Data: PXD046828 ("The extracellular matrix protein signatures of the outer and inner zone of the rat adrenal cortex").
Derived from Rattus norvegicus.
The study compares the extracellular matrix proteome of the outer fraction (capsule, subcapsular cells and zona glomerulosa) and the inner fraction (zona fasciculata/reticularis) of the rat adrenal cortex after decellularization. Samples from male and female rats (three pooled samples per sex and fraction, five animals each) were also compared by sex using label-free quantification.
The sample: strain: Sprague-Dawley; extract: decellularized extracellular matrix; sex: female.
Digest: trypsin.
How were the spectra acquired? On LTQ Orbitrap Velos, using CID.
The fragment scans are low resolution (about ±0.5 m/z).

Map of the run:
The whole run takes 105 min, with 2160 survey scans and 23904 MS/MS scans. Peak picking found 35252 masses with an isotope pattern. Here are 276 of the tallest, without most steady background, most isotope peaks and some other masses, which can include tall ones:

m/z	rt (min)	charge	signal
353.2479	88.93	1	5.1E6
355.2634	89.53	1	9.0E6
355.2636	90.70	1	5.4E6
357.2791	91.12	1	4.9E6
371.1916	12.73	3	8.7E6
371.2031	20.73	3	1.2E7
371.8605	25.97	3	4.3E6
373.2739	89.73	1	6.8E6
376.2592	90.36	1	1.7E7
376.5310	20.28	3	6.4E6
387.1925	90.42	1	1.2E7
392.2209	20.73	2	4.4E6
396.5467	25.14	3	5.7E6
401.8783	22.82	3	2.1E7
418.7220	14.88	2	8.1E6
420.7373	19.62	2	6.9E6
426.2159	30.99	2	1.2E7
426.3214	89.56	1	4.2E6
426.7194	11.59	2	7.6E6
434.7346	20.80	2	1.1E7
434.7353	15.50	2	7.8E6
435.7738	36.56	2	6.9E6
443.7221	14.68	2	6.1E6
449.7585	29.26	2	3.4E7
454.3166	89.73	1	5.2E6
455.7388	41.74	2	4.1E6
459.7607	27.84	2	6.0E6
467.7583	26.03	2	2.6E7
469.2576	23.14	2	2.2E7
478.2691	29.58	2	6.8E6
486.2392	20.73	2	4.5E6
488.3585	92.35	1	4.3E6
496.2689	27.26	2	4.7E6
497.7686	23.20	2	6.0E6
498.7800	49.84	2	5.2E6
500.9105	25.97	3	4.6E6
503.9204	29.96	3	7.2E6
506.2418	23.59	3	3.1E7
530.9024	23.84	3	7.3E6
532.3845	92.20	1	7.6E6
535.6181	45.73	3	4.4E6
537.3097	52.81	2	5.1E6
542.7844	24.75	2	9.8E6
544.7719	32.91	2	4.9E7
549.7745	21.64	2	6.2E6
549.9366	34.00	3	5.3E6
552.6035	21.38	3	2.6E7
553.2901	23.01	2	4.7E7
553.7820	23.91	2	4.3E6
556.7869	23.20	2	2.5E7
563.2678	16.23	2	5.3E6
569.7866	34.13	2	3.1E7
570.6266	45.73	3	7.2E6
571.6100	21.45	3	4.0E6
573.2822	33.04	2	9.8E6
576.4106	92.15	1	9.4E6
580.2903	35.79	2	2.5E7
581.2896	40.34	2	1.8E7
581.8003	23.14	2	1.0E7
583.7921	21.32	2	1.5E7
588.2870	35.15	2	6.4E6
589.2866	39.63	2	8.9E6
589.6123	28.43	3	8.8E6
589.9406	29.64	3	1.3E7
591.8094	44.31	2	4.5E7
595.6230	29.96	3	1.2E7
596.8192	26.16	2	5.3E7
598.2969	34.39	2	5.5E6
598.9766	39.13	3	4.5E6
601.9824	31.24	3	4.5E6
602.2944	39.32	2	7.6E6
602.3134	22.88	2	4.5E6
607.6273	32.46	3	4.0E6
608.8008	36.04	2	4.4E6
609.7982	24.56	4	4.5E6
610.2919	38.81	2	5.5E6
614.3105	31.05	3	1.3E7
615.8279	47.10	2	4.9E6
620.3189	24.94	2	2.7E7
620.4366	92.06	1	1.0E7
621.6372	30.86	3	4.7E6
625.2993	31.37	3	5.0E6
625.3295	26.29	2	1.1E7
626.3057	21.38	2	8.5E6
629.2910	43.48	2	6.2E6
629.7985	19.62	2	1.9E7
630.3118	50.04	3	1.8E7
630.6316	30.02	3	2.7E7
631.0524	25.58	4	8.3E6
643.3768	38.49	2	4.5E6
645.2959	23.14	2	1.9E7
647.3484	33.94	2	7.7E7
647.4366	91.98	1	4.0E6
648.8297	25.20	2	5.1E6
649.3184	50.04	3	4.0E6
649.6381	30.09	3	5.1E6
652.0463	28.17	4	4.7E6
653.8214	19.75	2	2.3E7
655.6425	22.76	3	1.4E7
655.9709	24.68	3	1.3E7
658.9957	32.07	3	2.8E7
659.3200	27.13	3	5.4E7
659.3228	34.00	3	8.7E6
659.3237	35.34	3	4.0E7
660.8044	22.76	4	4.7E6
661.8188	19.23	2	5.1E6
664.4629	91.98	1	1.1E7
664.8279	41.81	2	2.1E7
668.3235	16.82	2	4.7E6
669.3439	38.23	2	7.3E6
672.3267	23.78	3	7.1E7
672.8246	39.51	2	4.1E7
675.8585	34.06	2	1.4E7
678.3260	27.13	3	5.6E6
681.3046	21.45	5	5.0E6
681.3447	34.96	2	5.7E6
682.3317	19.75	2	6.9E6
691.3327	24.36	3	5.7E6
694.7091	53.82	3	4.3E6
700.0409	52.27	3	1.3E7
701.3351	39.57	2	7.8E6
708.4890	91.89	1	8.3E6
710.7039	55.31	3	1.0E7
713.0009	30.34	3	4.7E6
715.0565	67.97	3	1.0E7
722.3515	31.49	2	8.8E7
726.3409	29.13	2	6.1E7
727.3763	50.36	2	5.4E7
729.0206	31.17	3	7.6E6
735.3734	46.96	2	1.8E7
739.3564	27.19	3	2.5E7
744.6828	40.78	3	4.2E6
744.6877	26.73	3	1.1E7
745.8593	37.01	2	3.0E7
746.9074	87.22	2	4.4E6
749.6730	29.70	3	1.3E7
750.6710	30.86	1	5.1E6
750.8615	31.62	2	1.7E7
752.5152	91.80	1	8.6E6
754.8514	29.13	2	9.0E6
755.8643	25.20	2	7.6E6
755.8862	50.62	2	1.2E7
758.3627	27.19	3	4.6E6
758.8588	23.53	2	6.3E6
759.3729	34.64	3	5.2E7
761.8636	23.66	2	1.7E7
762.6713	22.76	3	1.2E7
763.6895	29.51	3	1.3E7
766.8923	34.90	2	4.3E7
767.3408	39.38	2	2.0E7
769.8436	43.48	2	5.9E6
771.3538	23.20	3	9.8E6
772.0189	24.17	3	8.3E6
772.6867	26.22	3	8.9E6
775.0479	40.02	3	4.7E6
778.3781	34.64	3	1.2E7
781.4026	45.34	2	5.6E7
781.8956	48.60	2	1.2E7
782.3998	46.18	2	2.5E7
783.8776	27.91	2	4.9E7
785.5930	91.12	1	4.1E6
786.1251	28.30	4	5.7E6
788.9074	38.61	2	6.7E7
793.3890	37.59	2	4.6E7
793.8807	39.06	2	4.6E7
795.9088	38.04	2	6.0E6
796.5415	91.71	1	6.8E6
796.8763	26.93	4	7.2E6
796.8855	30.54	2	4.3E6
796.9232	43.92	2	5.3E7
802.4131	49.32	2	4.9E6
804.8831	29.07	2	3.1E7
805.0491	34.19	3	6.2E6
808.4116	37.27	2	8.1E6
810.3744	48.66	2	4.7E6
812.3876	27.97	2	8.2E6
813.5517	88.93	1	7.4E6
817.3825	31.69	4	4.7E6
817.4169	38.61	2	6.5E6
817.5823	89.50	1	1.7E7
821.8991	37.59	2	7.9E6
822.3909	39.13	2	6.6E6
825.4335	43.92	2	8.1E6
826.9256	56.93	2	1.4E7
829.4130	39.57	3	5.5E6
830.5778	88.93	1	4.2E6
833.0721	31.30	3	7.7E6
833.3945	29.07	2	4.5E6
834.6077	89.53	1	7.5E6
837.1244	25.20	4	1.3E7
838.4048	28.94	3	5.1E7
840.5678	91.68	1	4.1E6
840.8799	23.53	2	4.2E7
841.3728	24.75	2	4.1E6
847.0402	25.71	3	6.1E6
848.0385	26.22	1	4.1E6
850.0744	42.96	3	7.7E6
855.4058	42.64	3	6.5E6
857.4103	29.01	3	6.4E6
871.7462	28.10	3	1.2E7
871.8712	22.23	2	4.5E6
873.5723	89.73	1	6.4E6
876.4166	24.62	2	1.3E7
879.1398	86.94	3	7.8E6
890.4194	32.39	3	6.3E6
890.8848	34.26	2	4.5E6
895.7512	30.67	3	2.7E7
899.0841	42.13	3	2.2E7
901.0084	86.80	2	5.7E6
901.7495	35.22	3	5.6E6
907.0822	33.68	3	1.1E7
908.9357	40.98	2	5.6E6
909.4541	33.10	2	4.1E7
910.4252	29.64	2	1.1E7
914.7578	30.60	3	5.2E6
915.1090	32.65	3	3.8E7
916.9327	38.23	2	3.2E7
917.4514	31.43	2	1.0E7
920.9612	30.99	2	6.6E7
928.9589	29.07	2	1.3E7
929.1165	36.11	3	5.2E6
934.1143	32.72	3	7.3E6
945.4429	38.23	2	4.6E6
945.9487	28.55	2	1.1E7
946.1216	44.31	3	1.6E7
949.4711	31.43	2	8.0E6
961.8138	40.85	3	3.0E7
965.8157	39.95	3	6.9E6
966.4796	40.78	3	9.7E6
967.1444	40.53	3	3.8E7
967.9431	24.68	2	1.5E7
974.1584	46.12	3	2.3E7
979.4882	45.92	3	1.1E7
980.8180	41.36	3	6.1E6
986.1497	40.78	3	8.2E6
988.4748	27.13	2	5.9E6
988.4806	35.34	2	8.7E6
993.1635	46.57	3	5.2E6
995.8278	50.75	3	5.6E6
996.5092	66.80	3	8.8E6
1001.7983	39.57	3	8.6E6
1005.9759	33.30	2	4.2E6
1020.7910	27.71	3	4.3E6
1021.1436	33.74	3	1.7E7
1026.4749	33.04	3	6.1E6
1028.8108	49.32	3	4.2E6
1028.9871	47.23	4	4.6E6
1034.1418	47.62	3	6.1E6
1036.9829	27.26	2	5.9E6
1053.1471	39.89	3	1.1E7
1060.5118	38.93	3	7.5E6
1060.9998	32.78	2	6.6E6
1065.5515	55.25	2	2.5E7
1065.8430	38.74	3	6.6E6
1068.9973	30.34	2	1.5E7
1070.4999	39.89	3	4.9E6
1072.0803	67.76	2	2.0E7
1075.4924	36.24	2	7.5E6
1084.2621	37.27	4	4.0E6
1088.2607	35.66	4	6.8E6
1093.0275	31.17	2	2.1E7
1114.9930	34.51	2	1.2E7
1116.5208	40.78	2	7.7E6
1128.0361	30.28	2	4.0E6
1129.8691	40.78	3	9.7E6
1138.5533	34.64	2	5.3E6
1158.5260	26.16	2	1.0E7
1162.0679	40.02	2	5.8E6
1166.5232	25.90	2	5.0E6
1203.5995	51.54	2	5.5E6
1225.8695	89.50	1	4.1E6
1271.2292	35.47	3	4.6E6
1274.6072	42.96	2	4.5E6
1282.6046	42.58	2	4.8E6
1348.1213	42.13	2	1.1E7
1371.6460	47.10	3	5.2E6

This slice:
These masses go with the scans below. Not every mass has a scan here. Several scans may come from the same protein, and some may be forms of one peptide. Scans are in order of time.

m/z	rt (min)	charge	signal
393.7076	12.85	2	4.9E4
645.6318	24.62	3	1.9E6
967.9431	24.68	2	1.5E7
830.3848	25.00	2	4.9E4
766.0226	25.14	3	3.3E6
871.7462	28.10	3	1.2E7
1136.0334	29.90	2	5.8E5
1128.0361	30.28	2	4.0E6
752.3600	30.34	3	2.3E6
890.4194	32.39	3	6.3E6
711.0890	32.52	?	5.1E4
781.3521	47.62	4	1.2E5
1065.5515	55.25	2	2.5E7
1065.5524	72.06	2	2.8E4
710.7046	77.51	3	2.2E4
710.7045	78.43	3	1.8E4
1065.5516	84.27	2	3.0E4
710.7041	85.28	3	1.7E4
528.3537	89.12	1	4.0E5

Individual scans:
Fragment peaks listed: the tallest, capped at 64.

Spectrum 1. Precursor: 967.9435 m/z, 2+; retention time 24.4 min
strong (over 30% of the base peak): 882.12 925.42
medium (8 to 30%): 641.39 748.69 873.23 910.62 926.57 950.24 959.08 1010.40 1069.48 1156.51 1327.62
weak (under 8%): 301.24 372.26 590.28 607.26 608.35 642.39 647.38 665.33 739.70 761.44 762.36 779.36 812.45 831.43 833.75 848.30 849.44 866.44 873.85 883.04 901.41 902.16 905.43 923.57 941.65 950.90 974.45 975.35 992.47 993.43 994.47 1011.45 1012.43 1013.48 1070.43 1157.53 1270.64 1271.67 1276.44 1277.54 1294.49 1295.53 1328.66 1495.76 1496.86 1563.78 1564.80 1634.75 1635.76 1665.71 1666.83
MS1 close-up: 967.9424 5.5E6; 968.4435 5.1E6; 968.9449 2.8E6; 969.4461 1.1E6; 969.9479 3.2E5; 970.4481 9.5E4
Possible sequences:
- DGPP[Oxidation]GPAGNSGSP[Oxidation]GNP[Oxidation]GVAGPK 75%
- none of these 25%
Protein: Collagen alpha-1(III) chain (Col3a1, P13941), if the peptide is right
Identified fragments: 301.24 (y3), 372.26 (y4), 590.28 (b7-18), 608.35 (b7), 641.39 (y7), 642.39 (y7 isotope), 748.69 (y17(2+)), 762.36 (b9-17), 779.36 (b9), 812.45 (y9), 848.30 (b10-18), 866.44 (b10), 882.12 (y20(2+)), 905.43 (b11-18), 910.62 (y21(2+)), 925.42 (y10), 926.57 (y10 isotope), 959.08 (prec-18(2+)), 992.47 (b12-18), 1010.40 (b12), 1011.45 (b12 isotope), 1012.43 (y11), 1013.48 (y11 isotope), 1069.48 (y12), 1070.43 (y12 isotope), 1156.51 (y13), 1157.53 (y13 isotope), 1270.64 (y14), 1271.67 (y14 isotope), 1276.44 (b15-18), 1294.49 (b15), 1295.53 (b15 isotope), 1327.62 (y15), 1328.66 (y15 isotope), 1495.76 (y17), 1496.86 (y17 isotope), 1634.75 (b19), 1635.76 (b19 isotope)

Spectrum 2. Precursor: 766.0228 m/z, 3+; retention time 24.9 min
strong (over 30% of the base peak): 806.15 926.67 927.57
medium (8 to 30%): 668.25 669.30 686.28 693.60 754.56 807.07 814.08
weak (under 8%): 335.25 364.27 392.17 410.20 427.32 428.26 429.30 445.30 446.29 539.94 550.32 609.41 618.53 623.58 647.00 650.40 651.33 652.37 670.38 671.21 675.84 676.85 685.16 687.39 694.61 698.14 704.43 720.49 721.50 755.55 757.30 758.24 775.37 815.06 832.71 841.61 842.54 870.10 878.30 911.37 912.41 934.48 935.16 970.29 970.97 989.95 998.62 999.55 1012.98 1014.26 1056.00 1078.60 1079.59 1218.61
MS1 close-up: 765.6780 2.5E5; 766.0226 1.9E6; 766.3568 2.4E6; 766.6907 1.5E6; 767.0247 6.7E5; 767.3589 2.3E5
Possible sequences:
- GENGSP[Oxidation]GAPGAP[Oxidation]GHP[Oxidation]GPP[Oxidation]GPVGPSGK 30%
- none of these 70%
Protein: Collagen alpha-1(III) chain (Col3a1, P13941), if the peptide is right
Identified fragments: 539.94 (y12(2+)), 668.25 (b8-18), 669.30 (b8-17), 670.38 (b8-17 isotope), 686.28 (b8), 687.39 (b8 isotope), 693.60 (y15(2+)), 757.30 (y17(2+)), 806.15 (y18(2+)), 870.10 (y20(2+)), 926.67 (y21(2+) or b21(2+)), 970.29 (y22(2+)), 998.62 (y23(2+)), 1078.60 (y12), 1079.59 (y12 isotope)

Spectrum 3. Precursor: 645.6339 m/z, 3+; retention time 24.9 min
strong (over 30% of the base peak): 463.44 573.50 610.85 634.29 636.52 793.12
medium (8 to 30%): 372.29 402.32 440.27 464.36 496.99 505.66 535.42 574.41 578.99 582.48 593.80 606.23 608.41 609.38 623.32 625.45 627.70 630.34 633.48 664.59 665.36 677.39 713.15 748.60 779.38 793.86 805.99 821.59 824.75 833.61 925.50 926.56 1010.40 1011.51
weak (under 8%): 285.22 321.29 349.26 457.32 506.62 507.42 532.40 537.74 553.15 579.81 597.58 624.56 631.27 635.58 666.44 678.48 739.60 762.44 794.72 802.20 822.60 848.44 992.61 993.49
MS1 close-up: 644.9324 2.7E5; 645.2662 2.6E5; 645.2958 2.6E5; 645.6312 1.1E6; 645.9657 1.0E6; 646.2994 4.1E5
Possible sequences:
- DGPP[Oxidation]GPAGNSGSP[Oxidation]GNP[Oxidation]GVAGPK 35%
- none of these 65%
Protein: Collagen alpha-1(III) chain (Col3a1, P13941), if the peptide is right
Identified fragments: 321.29 (y7(2+)), 372.29 (y4), 440.27 (b5), 463.44 (y10(2+)), 505.66 (b12(2+)), 535.42 (y12(2+)), 578.99 (y13(2+)), 608.41 (b7), 609.38 (b7 isotope), 623.32 (y7-18), 664.59 (y15(2+)), 748.60 (y17(2+)), 779.38 (b9), 833.61 (y19(2+)), 848.44 (b10-18), 925.50 (y10), 926.56 (y10 isotope), 1010.40 (b12), 1011.51 (b12 isotope)

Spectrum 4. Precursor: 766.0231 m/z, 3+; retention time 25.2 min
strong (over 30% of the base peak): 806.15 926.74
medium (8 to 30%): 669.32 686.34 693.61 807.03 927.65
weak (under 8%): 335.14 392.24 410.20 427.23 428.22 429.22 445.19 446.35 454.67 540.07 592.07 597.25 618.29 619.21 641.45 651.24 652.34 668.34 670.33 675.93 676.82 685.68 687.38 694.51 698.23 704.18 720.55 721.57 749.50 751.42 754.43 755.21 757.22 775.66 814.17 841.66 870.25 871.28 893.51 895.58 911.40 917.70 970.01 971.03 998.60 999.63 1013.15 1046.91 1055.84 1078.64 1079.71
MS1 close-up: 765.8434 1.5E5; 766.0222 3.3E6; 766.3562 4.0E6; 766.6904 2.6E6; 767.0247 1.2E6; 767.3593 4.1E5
Possible sequences:
- GENGSP[Oxidation]GAPGAP[Oxidation]GHP[Oxidation]GPP[Oxidation]GPVGPSGK 50%
- GENGSP[Oxidation]GAPGAP[Oxidation]GHP[Oxidation]GP[Oxidation]PGPVGPSGK 10%
- GENGSP[Oxidation]GAP[Oxidation]GAPGHP[Oxidation]GPP[Oxidation]GPVGPSGK 5%
- none of these 35%
Protein: Collagen alpha-1(III) chain (Col3a1, P13941), if the peptide is right
Identified fragments (best match): 668.34 (b8-18), 669.32 (b8-17), 670.33 (b8-17 isotope), 686.34 (b8), 687.38 (b8 isotope), 693.61 (y15(2+)), 806.15 (y18(2+)), 841.66 (y19(2+)), 870.25 (y20(2+)), 911.40 (b11), 926.74 (y21(2+) or b21(2+)), 970.01 (y22(2+)), 998.60 (y23(2+)), 1078.64 (y12), 1079.71 (y12 isotope)

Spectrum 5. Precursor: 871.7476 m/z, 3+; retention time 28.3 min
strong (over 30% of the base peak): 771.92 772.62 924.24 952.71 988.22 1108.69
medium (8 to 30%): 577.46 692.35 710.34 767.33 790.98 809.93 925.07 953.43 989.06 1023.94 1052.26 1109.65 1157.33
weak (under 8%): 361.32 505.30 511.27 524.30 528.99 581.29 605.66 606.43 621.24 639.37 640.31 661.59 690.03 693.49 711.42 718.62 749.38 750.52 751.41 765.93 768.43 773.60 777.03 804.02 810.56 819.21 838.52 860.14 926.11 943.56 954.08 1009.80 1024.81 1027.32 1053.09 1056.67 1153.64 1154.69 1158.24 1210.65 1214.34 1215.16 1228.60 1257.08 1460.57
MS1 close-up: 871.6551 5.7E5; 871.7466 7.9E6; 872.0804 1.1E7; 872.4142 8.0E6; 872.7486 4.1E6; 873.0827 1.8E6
Possible sequences:
- GEGGPP[Oxidation]GAAGPP[Oxidation]GGSGPAGPP[Oxidation]GP[Oxidation]QGVKGER 65%
- none of these 35%
Protein: Collagen alpha-1(III) chain (Col3a1, P13941), if the peptide is right
Identified fragments: 361.32 (y3), 511.27 (b6), 577.46 (y11(2+)), 621.24 (b8-18), 639.37 (b8), 690.03 (y14(2+)), 692.35 (b9-18), 710.34 (b9), 711.42 (b9 isotope), 718.62 (y15(2+)), 749.38 (b10-18), 750.52 (b10-18 isotope), 767.33 (b10), 768.43 (b10 isotope), 771.92 (y26(3+)), 809.93 (y28(3+) or y18-18(2+)), 819.21 (y18(2+)), 924.24 (y20(2+)), 952.71 (y21(2+)), 988.22 (y22(2+)), 1023.94 (y23(2+)), 1052.26 (y24(2+)), 1056.67 (y10), 1108.69 (y25(2+)), 1153.64 (y11), 1157.33 (y26(2+)), 1210.65 (y12), 1214.34 (y28(2+)), 1460.57 (b19)

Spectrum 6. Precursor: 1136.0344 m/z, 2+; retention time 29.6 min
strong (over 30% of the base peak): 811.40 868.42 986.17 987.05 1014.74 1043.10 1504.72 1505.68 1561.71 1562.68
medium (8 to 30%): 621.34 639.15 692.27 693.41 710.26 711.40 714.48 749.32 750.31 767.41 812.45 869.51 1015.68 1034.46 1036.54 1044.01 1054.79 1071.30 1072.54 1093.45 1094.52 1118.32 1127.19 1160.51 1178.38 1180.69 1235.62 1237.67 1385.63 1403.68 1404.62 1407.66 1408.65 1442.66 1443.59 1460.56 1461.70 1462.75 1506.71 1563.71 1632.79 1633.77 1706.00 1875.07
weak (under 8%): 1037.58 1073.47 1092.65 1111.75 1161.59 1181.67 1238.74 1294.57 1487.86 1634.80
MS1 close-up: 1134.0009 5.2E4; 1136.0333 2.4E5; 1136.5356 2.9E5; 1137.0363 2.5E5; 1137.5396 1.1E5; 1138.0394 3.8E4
Possible sequences:
- GEGGPP[Oxidation]GAAGPP[Oxidation]GGSGPAGPP[Oxidation]GP[Oxidation]QGVK 50%
- GEGGPP[Oxidation]GAAGPP[Oxidation]GGSGPAGP[Oxidation]P[Oxidation]GPQGVK 15%
- none of these 35%
Protein: Collagen alpha-1(III) chain (Col3a1, P13941), if the peptide is right
Identified fragments (best match): 621.34 (b8-18), 639.15 (b8), 692.27 (b9-18), 693.41 (b9-18 isotope), 710.26 (b9), 711.40 (b9 isotope), 714.48 (y7), 749.32 (b10-18), 750.31 (b10-18 isotope), 767.41 (b10), 811.40 (y8), 812.45 (y8 isotope), 868.42 (y9), 869.51 (y9 isotope), 986.17 (y23(2+)), 1014.74 (y24(2+)), 1034.46 (b13), 1036.54 (y11), 1037.58 (y11 isotope), 1043.10 (y25(2+)), 1093.45 (y12), 1094.52 (y12 isotope), 1127.19 (prec-18(2+)), 1160.51 (b15-18), 1161.59 (b15-18 isotope), 1178.38 (b15), 1180.69 (y13), 1181.67 (y13 isotope), 1235.62 (b16), 1237.67 (y14), 1238.74 (y14 isotope), 1294.57 (y15), 1385.63 (b18-18), 1403.68 (b18), 1404.62 (b18 isotope), 1407.66 (y16), 1408.65 (y16 isotope), 1442.66 (b19-18), 1443.59 (b19-18 isotope), 1460.56 (b19), 1461.70 (b19 isotope), 1487.86 (y17-17), 1504.72 (y17), 1505.68 (y17 isotope), 1561.71 (y18), 1562.68 (y18 isotope), 1632.79 (y19), 1633.77 (y19 isotope)

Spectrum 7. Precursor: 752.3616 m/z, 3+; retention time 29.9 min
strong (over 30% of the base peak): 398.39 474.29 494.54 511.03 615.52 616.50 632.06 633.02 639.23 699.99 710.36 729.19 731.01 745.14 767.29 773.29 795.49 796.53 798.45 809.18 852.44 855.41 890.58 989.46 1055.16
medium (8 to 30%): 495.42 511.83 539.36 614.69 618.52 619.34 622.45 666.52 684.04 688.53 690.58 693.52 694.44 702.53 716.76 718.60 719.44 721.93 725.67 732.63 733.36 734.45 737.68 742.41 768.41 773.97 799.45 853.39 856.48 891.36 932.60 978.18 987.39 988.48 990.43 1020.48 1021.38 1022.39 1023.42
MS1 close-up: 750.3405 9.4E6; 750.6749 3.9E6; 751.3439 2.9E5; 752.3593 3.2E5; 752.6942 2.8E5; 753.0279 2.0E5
Possible sequences: no reliable match

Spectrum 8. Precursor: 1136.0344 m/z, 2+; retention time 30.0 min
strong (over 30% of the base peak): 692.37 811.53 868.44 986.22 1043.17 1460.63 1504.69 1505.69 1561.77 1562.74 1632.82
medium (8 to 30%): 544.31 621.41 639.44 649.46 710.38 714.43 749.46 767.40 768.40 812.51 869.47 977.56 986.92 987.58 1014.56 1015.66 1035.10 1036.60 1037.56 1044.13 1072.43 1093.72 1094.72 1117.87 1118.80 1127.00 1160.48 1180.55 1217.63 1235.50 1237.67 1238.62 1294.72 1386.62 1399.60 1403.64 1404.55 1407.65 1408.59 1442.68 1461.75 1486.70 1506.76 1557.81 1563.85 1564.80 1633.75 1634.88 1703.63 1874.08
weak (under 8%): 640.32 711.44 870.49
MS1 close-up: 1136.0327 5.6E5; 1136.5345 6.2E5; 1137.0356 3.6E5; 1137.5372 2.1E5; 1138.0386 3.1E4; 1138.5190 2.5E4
Possible sequences:
- GEGGPP[Oxidation]GAAGPP[Oxidation]GGSGPAGPP[Oxidation]GP[Oxidation]QGVK 65%
- none of these 35%
Protein: Collagen alpha-1(III) chain (Col3a1, P13941), if the peptide is right
Identified fragments: 544.31 (y5), 621.41 (b8-18), 639.44 (b8), 640.32 (b8 isotope), 692.37 (b9-18), 710.38 (b9), 711.44 (b9 isotope), 714.43 (y7), 749.46 (b10-18), 767.40 (b10), 768.40 (b10 isotope), 811.53 (y8), 812.51 (y8 isotope), 868.44 (y9), 869.47 (y9 isotope), 977.56 (b12), 986.22 (y23(2+)), 1014.56 (y24(2+)), 1036.60 (y11), 1037.56 (y11 isotope), 1043.17 (y25(2+)), 1093.72 (y12), 1094.72 (y12 isotope), 1127.00 (prec-18(2+)), 1160.48 (b15-18), 1180.55 (y13), 1217.63 (b16-18), 1235.50 (b16), 1237.67 (y14), 1294.72 (y15), 1403.64 (b18), 1404.55 (b18 isotope), 1407.65 (y16), 1408.59 (y16 isotope), 1442.68 (b19-18), 1460.63 (b19), 1461.75 (b19 isotope), 1486.70 (y17-18), 1504.69 (y17), 1505.69 (y17 isotope), 1557.81 (b20), 1561.77 (y18), 1562.74 (y18 isotope), 1632.82 (y19), 1633.75 (y19 isotope)

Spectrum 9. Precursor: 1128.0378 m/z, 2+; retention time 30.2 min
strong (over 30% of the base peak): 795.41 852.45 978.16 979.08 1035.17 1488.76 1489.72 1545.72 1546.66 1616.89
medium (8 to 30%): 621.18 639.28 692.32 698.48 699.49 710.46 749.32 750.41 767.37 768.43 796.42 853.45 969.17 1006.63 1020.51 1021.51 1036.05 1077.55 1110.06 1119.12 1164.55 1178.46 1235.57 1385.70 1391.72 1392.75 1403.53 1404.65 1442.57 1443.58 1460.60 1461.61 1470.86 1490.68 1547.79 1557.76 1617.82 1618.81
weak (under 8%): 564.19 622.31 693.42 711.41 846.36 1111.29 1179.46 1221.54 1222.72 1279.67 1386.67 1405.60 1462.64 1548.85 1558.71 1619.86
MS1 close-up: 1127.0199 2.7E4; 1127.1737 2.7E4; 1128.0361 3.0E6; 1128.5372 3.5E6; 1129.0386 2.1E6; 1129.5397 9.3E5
Possible sequences:
- GEGGPP[Oxidation]GAAGPP[Oxidation]GGSGPAGPP[Oxidation]GPQGVK 60%
- none of these 40%
Protein: Collagen alpha-1(III) chain (Col3a1, P13941), if the peptide is right
Identified fragments: 621.18 (b8-18), 622.31 (b8-18 isotope), 639.28 (b8), 692.32 (b9-18), 693.42 (b9-18 isotope), 698.48 (y7), 749.32 (b10-18), 750.41 (b10-18 isotope), 767.37 (b10), 768.43 (b10 isotope), 795.41 (y8), 796.42 (y8 isotope), 846.36 (b11-18), 852.45 (y9), 853.45 (y9 isotope), 978.16 (y23(2+)), 1006.63 (y24(2+)), 1020.51 (y11), 1021.51 (y11 isotope), 1035.17 (y25(2+)), 1077.55 (y12), 1119.12 (prec-18(2+)), 1164.55 (y13), 1178.46 (b15), 1179.46 (b15 isotope), 1221.54 (y14), 1235.57 (b16), 1391.72 (y16), 1403.53 (b18), 1404.65 (b18 isotope), 1442.57 (b19-18), 1443.58 (b19-18 isotope), 1460.60 (b19), 1461.61 (b19 isotope), 1488.76 (y17), 1489.72 (y17 isotope), 1545.72 (y18), 1546.66 (y18 isotope), 1557.76 (b20), 1558.71 (b20 isotope), 1616.89 (y19), 1617.82 (y19 isotope)

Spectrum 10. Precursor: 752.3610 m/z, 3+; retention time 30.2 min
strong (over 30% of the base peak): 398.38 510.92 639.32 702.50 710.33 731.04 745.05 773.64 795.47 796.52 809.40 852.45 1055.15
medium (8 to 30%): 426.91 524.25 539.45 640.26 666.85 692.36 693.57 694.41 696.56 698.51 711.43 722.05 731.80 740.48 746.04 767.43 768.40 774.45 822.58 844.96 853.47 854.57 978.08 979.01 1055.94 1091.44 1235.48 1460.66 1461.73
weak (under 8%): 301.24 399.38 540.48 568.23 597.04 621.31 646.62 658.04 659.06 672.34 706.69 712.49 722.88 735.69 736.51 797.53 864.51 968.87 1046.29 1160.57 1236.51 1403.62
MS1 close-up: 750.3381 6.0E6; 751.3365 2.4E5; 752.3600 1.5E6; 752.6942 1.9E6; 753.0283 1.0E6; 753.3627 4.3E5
Possible sequences:
- GEGGPP[Oxidation]GAAGPP[Oxidation]GGSGPAGPP[Oxidation]GPQGVK 40%
- GEGGP[Oxidation]PGAAGPP[Oxidation]GGSGPAGPP[Oxidation]GPQGVK 15%
- none of these 45%
Protein: Collagen alpha-1(III) chain (Col3a1, P13941), if the peptide is right
Identified fragments (best match): 301.24 (b4), 398.38 (b5 or y8(2+)), 426.91 (y9(2+)), 510.92 (y11(2+)), 539.45 (y12(2+)), 568.23 (b7), 621.31 (b8-18), 639.32 (b8), 640.26 (b8 isotope), 658.04 (b17-18(2+)), 666.85 (b17(2+)), 692.36 (b9-18), 693.57 (b18-18(2+)), 696.56 (y16(2+)), 698.51 (y7), 702.50 (b18(2+)), 710.33 (b9), 711.43 (b9 isotope), 722.05 (b19-18(2+)), 731.04 (b19(2+)), 745.05 (y17(2+)), 767.43 (b10), 768.40 (b10 isotope), 773.64 (y18(2+)), 795.47 (y8), 796.52 (y8 isotope), 809.40 (y19(2+)), 852.45 (y9), 853.47 (y9 isotope), 978.08 (y23(2+)), 1046.29 (b26-18(2+)), 1055.15 (b26(2+)), 1091.44 (b14), 1160.57 (b15-18), 1235.48 (b16), 1236.51 (b16 isotope), 1403.62 (b18), 1460.66 (b19), 1461.73 (b19 isotope)

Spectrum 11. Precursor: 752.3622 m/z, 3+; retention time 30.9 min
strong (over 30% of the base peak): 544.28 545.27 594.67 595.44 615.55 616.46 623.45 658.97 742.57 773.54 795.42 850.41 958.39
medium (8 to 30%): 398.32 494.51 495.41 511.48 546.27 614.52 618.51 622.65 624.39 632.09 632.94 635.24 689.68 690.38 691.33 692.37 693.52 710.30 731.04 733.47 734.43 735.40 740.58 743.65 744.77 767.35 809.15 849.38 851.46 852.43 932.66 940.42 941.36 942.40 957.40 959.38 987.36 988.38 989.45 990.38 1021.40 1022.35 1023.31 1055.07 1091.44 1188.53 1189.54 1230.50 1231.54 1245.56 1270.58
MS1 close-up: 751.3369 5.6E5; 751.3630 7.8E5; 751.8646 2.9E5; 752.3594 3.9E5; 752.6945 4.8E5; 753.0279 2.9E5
Possible sequences:
- GEGGPP[Oxidation]GAAGPP[Oxidation]GGSGPAGPP[Oxidation]GPQGVK 20%
- GEGGPP[Oxidation]GAAGPP[Oxidation]GGSGPAGPPGP[Oxidation]QGVK 10%
- none of these 70%
Protein: Collagen alpha-1(III) chain (Col3a1, P13941), if the peptide is right
Identified fragments (best match): 398.32 (b5 or y8(2+)), 618.51 (b16(2+)), 692.37 (b9-18), 710.30 (b9), 731.04 (b19(2+)), 767.35 (b10), 773.54 (y18(2+)), 795.42 (y8), 809.15 (y19(2+)), 852.43 (y9), 1055.07 (b26(2+)), 1091.44 (b14)

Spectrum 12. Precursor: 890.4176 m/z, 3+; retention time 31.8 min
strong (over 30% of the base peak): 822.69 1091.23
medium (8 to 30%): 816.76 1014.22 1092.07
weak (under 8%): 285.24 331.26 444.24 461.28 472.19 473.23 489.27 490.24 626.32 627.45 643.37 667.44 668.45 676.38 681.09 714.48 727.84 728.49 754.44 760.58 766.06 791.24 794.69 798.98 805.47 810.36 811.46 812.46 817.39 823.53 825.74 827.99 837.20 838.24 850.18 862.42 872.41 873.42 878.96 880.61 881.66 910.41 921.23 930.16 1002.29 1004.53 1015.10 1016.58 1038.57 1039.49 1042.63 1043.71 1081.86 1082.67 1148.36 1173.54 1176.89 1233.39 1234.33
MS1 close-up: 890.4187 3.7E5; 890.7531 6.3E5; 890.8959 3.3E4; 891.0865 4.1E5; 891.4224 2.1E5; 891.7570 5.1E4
Possible sequences:
- GFP[Oxidation]GNPGPP[Oxidation]GSP[Oxidation]GAAGHQGAVGSP[Oxidation]GPAGPR 55%
- none of these 45%
Protein: Collagen alpha-1(III) chain (Col3a1, P13941), if the peptide is right
Identified fragments: 489.27 (b5), 490.24 (b5 isotope), 643.37 (b7), 667.44 (y7), 668.45 (y7 isotope), 754.44 (y8), 811.46 (y9), 816.76 (b18(2+) or y28-18(3+)), 822.69 (y28(3+)), 837.20 (y19(2+)), 930.16 (b21(2+)), 1014.22 (y23(2+)), 1038.57 (y12), 1039.49 (y12 isotope), 1042.63 (y24(2+)), 1091.23 (y25(2+)), 1233.39 (y28(2+))

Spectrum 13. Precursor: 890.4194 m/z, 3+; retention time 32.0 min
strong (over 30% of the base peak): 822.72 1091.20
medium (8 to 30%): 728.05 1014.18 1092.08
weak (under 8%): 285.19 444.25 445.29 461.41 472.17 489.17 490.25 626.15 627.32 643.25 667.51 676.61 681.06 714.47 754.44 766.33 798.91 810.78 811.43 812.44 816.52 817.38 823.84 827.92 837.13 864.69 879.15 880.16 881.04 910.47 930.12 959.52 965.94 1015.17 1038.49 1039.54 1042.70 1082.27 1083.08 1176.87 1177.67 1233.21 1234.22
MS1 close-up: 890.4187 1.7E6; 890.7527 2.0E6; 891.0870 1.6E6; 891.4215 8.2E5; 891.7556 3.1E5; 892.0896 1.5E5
Possible sequences:
- GFP[Oxidation]GNPGPP[Oxidation]GSP[Oxidation]GAAGHQGAVGSP[Oxidation]GPAGPR 60%
- none of these 40%
Protein: Collagen alpha-1(III) chain (Col3a1, P13941), if the peptide is right
Identified fragments: 489.17 (b5), 490.25 (b5 isotope), 667.51 (y7), 728.05 (y25(3+)), 811.43 (y9), 812.44 (y9 isotope), 822.72 (y28(3+)), 827.92 (y19-18(2+)), 837.13 (y19(2+)), 930.12 (b21(2+)), 1014.18 (y23(2+)), 1042.70 (y24(2+)), 1091.20 (y25(2+)), 1233.21 (y28(2+))

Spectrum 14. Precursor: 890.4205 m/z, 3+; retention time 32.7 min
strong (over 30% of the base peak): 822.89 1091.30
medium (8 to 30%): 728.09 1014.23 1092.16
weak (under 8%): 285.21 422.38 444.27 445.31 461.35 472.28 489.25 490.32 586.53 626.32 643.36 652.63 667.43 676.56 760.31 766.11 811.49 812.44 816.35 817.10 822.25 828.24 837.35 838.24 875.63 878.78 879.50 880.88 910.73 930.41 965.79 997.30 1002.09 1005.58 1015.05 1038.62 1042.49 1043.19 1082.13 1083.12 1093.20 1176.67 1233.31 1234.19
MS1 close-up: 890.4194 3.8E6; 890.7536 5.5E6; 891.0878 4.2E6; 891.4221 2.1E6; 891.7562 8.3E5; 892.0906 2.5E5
Possible sequences:
- GFP[Oxidation]GNPGPP[Oxidation]GSP[Oxidation]GAAGHQGAVGSP[Oxidation]GPAGPR 35%
- none of these 65%
Protein: Collagen alpha-1(III) chain (Col3a1, P13941), if the peptide is right
Identified fragments: 472.28 (b5-17), 489.25 (b5), 643.36 (b7), 667.43 (y7), 728.09 (y25(3+)), 811.49 (y9), 812.44 (y9 isotope), 822.89 (y28(3+)), 1014.23 (y23(2+)), 1038.62 (y12), 1091.30 (y25(2+)), 1176.67 (y27(2+)), 1233.31 (y28(2+))

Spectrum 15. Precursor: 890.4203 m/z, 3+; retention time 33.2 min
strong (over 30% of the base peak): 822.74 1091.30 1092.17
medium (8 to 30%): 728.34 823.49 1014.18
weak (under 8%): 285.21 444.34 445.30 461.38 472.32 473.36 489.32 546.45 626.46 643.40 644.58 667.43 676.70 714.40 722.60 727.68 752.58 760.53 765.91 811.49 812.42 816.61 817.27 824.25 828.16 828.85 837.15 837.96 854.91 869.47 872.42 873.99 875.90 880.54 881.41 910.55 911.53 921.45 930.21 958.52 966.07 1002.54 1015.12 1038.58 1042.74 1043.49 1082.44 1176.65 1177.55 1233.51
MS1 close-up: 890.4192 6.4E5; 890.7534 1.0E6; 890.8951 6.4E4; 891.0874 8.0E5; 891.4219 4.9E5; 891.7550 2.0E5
Possible sequences:
- GFP[Oxidation]GNPGPP[Oxidation]GSP[Oxidation]GAAGHQGAVGSP[Oxidation]GPAGPR 20%
- GFP[Oxidation]GNPGP[Oxidation]P[Oxidation]GSPGAAGHQGAVGSP[Oxidation]GPAGPR 15%
- none of these 65%
Protein: Collagen alpha-1(III) chain (Col3a1, P13941), if the peptide is right
Identified fragments (best match): 489.32 (b5), 643.40 (b7), 644.58 (b7 isotope), 667.43 (y7), 676.70 (y23(3+)), 765.91 (y26(3+)), 811.49 (y9), 812.42 (y9 isotope), 822.74 (y28(3+)), 837.15 (y19(2+)), 930.21 (b21(2+)), 1014.18 (y23(2+)), 1038.58 (y12), 1042.74 (y24(2+)), 1091.30 (y25(2+)), 1233.51 (y28(2+))

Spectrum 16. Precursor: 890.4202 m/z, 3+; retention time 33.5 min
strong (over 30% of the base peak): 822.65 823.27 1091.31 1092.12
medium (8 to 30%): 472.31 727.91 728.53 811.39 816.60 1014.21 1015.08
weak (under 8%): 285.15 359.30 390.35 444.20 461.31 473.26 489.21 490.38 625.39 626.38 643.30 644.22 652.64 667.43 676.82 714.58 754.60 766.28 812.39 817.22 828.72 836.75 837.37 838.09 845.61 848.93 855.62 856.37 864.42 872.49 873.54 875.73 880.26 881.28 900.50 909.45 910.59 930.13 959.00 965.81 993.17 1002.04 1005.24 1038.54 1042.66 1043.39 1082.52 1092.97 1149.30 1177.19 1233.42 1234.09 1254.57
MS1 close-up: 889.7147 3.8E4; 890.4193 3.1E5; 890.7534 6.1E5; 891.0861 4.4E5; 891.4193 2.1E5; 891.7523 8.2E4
Possible sequences:
- GFP[Oxidation]GNPGPP[Oxidation]GSP[Oxidation]GAAGHQGAVGSP[Oxidation]GPAGPR 20%
- GFP[Oxidation]GNPGP[Oxidation]P[Oxidation]GSPGAAGHQGAVGSP[Oxidation]GPAGPR 10%
- none of these 70%
Protein: Collagen alpha-1(III) chain (Col3a1, P13941), if the peptide is right
Identified fragments (best match): 489.21 (b5), 490.38 (b5 isotope), 643.30 (b7), 644.22 (b7 isotope), 667.43 (y7), 727.91 (y25(3+)), 811.39 (y9), 812.39 (y9 isotope), 816.60 (b18(2+)), 822.65 (y28(3+)), 930.13 (b21(2+)), 965.81 (y22(2+)), 1014.21 (y23(2+)), 1038.54 (y12), 1042.66 (y24(2+)), 1091.31 (y25(2+)), 1233.42 (y28(2+))

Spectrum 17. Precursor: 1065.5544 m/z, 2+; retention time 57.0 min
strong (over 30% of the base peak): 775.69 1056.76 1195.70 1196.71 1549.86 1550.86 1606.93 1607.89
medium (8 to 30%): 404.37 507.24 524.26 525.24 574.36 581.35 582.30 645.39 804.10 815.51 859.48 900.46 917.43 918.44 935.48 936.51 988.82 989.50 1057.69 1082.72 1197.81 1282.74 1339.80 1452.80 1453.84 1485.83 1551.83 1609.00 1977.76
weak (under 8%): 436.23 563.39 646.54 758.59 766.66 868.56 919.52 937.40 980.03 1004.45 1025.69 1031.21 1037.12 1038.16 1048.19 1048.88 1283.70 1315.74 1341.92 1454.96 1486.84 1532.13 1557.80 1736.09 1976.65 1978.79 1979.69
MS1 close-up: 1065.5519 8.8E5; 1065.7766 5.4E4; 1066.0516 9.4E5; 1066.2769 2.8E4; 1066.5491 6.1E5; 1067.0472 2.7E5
Possible sequences:
- GPP[Oxidation]GAQGPP[Oxidation]GSP[Oxidation]GPLGIAGLTGAR 70%
- none of these 30%
Protein: Collagen alpha-1(III) chain (Col3a1, P13941), if the peptide is right
Identified fragments: 404.37 (y4), 507.24 (b6-17), 524.26 (b6), 563.39 (b7-18), 574.36 (y6), 581.35 (b7), 645.39 (y7), 646.54 (y7 isotope), 758.59 (y8), 766.66 (y17-18(2+)), 775.69 (y17(2+)), 804.10 (y18(2+)), 815.51 (y9), 917.43 (b11-18), 918.44 (b11-17), 919.52 (b11-17 isotope), 935.48 (b11), 988.82 (y22(2+)), 1025.69 (y11), 1037.12 (y23(2+)), 1056.76 (prec-18(2+)), 1082.72 (y12), 1195.70 (y13), 1196.71 (y13 isotope), 1282.74 (y14), 1283.70 (y14 isotope), 1315.74 (b15), 1339.80 (y15), 1452.80 (y16), 1453.84 (y16 isotope), 1485.83 (b17), 1486.84 (b17 isotope), 1549.86 (y17), 1550.86 (y17 isotope), 1606.93 (y18), 1607.89 (y18 isotope)

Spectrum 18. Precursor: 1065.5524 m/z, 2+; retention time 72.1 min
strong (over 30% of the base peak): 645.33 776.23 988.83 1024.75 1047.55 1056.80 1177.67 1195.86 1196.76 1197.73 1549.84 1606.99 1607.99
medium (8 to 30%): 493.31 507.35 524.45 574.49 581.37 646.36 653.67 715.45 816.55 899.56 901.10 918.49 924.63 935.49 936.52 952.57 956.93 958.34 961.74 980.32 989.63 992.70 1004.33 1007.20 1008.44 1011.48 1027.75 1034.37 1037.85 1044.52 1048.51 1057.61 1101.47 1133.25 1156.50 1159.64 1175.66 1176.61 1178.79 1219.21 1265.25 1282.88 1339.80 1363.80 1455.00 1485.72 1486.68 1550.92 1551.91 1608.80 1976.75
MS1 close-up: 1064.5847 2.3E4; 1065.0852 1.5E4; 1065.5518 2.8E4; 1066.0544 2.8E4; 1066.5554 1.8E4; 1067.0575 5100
Possible sequences:
- GPP[Oxidation]GAQGPP[Oxidation]GSP[Oxidation]GPLGIAGLTGAR 35%
- none of these 65%
Protein: Collagen alpha-1(III) chain (Col3a1, P13941), if the peptide is right
Identified fragments: 507.35 (b6-17), 524.45 (b6), 574.49 (y6), 581.37 (b7), 645.33 (y7), 646.36 (y7 isotope), 918.49 (b11-17), 935.49 (b11), 936.52 (b11 isotope), 988.83 (y22(2+)), 1056.80 (prec-18(2+)), 1195.86 (y13), 1196.76 (y13 isotope), 1282.88 (y14), 1339.80 (y15), 1485.72 (b17), 1549.84 (y17), 1550.92 (y17 isotope), 1606.99 (y18), 1607.99 (y18 isotope)

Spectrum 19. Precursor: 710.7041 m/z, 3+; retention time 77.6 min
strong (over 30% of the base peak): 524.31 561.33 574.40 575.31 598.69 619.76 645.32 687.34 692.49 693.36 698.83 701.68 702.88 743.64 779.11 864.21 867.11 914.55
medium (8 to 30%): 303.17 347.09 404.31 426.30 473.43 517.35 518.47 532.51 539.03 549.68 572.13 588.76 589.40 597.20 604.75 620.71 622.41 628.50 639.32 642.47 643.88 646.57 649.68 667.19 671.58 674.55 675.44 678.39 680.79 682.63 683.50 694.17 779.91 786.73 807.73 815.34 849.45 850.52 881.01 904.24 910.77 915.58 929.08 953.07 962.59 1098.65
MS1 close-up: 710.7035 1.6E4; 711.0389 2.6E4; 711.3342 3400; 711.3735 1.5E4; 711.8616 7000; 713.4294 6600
Possible sequences: no confident match

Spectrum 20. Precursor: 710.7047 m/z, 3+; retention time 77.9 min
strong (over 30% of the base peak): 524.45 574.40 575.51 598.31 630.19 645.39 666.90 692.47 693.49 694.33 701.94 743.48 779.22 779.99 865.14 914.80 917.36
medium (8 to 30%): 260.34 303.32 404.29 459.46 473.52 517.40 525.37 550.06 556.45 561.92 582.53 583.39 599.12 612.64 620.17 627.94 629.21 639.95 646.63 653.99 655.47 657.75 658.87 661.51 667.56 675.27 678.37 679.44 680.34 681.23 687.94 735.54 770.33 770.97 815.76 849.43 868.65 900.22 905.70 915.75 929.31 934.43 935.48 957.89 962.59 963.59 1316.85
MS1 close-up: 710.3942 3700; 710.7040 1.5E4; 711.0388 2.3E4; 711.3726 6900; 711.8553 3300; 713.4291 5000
Possible sequences:
- GPP[Oxidation]GAQGPP[Oxidation]GSP[Oxidation]GPLGIAGLTGAR 30%
- none of these 70%
Protein: Collagen alpha-1(III) chain (Col3a1, P13941), if the peptide is right
Identified fragments: 303.32 (y3), 404.29 (y4), 517.40 (y5), 524.45 (b6), 574.40 (y6), 575.51 (y6 isotope), 598.31 (y13(2+)), 645.39 (y7), 678.37 (b8), 743.48 (b17(2+)), 779.22 (b18(2+)), 905.70 (b21-18(2+)), 914.80 (b21(2+))

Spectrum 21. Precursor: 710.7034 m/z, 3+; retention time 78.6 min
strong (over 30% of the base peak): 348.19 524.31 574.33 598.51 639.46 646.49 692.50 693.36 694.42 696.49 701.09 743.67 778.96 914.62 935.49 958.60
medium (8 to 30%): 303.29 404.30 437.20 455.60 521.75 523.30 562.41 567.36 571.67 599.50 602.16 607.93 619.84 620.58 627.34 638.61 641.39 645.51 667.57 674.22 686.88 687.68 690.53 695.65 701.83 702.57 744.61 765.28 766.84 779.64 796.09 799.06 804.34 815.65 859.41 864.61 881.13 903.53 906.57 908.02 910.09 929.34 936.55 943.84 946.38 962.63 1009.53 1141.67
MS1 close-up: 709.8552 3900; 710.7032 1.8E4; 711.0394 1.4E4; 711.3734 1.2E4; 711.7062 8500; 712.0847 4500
Possible sequences:
- GPP[Oxidation]GAQGPP[Oxidation]GSP[Oxidation]GPLGIAGLTGAR 30%
- none of these 70%
Protein: Collagen alpha-1(III) chain (Col3a1, P13941), if the peptide is right
Identified fragments: 303.29 (y3), 404.30 (y4), 524.31 (b6), 574.33 (y6), 598.51 (y13(2+)), 602.16 (b14(2+)), 627.34 (y7-18), 645.51 (y7), 686.88 (b16(2+)), 743.67 (b17(2+)), 778.96 (b18(2+)), 804.34 (y18(2+)), 815.65 (y9), 903.53 (y20(2+)), 914.62 (b21(2+)), 935.49 (b11), 936.55 (b11 isotope)

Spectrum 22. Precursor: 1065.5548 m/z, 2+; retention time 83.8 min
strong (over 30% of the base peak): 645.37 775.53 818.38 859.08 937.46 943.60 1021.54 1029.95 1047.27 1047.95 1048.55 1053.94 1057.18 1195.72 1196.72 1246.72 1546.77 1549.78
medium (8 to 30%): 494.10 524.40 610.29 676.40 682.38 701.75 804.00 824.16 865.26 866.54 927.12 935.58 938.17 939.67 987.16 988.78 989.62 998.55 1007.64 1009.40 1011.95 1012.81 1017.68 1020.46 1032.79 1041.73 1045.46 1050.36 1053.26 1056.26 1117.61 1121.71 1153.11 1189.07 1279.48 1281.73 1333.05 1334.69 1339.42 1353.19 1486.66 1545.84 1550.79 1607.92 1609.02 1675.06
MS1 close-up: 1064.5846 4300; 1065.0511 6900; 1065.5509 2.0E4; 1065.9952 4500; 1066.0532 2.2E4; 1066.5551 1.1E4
Possible sequences:
- GPP[Oxidation]GAQGPP[Oxidation]GSP[Oxidation]GPLGIAGLTGAR 30%
- GPP[Oxidation]GAQGPP[Oxidation]GSPGP[Oxidation]LGIAGLTGAR 5%
- none of these 65%
Protein: Collagen alpha-1(III) chain (Col3a1, P13941), if the peptide is right
Identified fragments (best match): 524.40 (b6), 645.37 (y7), 775.53 (y17(2+)), 804.00 (y18(2+)), 935.58 (b11), 988.78 (y22(2+)), 1007.64 (y11-18), 1048.55 (b12), 1195.72 (y13), 1196.72 (y13 isotope), 1549.78 (y17), 1550.79 (y17 isotope)

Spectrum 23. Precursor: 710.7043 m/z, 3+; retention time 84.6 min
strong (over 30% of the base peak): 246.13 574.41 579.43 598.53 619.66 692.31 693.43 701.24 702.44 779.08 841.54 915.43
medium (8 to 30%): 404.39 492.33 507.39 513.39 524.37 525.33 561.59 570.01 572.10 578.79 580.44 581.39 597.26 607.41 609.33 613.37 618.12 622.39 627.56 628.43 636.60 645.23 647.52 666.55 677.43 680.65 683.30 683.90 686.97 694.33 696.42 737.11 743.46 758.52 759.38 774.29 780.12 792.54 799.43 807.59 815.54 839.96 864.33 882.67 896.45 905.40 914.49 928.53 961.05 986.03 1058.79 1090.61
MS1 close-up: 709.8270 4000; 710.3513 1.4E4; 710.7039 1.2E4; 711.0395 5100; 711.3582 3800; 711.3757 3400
Possible sequences:
- GPP[Oxidation]GAQGPP[Oxidation]GSP[Oxidation]GPLGIAGLTGAR 40%
- GP[Oxidation]P[Oxidation]GAQGPPGSP[Oxidation]GPLGIAGLTGAR 15%
- GPP[Oxidation]GAQGP[Oxidation]PGSP[Oxidation]GPLGIAGLTGAR 10%
- none of these 35%
Protein: Collagen alpha-1(III) chain (Col3a1, P13941), if the peptide is right
Identified fragments (best match): 246.13 (y2), 404.39 (y4), 513.39 (y11(2+)), 524.37 (b6), 574.41 (y6), 581.39 (b7), 598.53 (y13(2+)), 645.23 (y7), 686.97 (b16(2+)), 743.46 (b17(2+)), 758.52 (y8), 774.29 (b9-17), 779.08 (b18(2+)), 807.59 (b19(2+)), 815.54 (y9), 914.49 (b21(2+)), 928.53 (y10)

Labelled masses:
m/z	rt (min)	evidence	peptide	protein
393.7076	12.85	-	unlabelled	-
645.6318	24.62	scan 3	DGPP[Oxidation]GPAGNSGSP[Oxidation]GNP[Oxidation]GVAGPK (only a guess)	Col3a1, if the peptide is right
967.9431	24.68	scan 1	DGPP[Oxidation]GPAGNSGSP[Oxidation]GNP[Oxidation]GVAGPK (uncertain)	Col3a1, if the peptide is right
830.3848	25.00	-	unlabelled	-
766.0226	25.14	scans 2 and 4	GENGSP[Oxidation]GAPGAP[Oxidation]GHP[Oxidation]GPP[Oxidation]GPVGPSGK (uncertain)	Col3a1, if the peptide is right
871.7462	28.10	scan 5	GEGGPP[Oxidation]GAAGPP[Oxidation]GGSGPAGPP[Oxidation]GP[Oxidation]QGVKGER (uncertain)	Col3a1, if the peptide is right
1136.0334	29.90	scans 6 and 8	GEGGPP[Oxidation]GAAGPP[Oxidation]GGSGPAGPP[Oxidation]GP[Oxidation]QGVK (uncertain)	Col3a1, if the peptide is right
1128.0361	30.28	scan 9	GEGGPP[Oxidation]GAAGPP[Oxidation]GGSGPAGPP[Oxidation]GPQGVK (uncertain)	Col3a1, if the peptide is right
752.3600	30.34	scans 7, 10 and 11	GEGGPP[Oxidation]GAAGPP[Oxidation]GGSGPAGPP[Oxidation]GPQGVK (only a guess)	Col3a1, if the peptide is right
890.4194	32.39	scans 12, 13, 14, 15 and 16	GFP[Oxidation]GNPGPP[Oxidation]GSP[Oxidation]GAAGHQGAVGSP[Oxidation]GPAGPR (uncertain)	Col3a1, if the peptide is right
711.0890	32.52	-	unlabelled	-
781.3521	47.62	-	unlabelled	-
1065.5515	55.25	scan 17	GPP[Oxidation]GAQGPP[Oxidation]GSP[Oxidation]GPLGIAGLTGAR (uncertain)	Col3a1, if the peptide is right
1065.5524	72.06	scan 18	GPP[Oxidation]GAQGPP[Oxidation]GSP[Oxidation]GPLGIAGLTGAR (only a guess)	Col3a1, if the peptide is right
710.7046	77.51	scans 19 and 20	GPP[Oxidation]GAQGPP[Oxidation]GSP[Oxidation]GPLGIAGLTGAR (only a guess)	Col3a1, if the peptide is right
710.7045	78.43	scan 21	GPP[Oxidation]GAQGPP[Oxidation]GSP[Oxidation]GPLGIAGLTGAR (only a guess)	Col3a1, if the peptide is right
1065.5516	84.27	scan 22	GPP[Oxidation]GAQGPP[Oxidation]GSP[Oxidation]GPLGIAGLTGAR (only a guess)	Col3a1, if the peptide is right
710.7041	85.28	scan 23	GPP[Oxidation]GAQGPP[Oxidation]GSP[Oxidation]GPLGIAGLTGAR (only a guess)	Col3a1, if the peptide is right
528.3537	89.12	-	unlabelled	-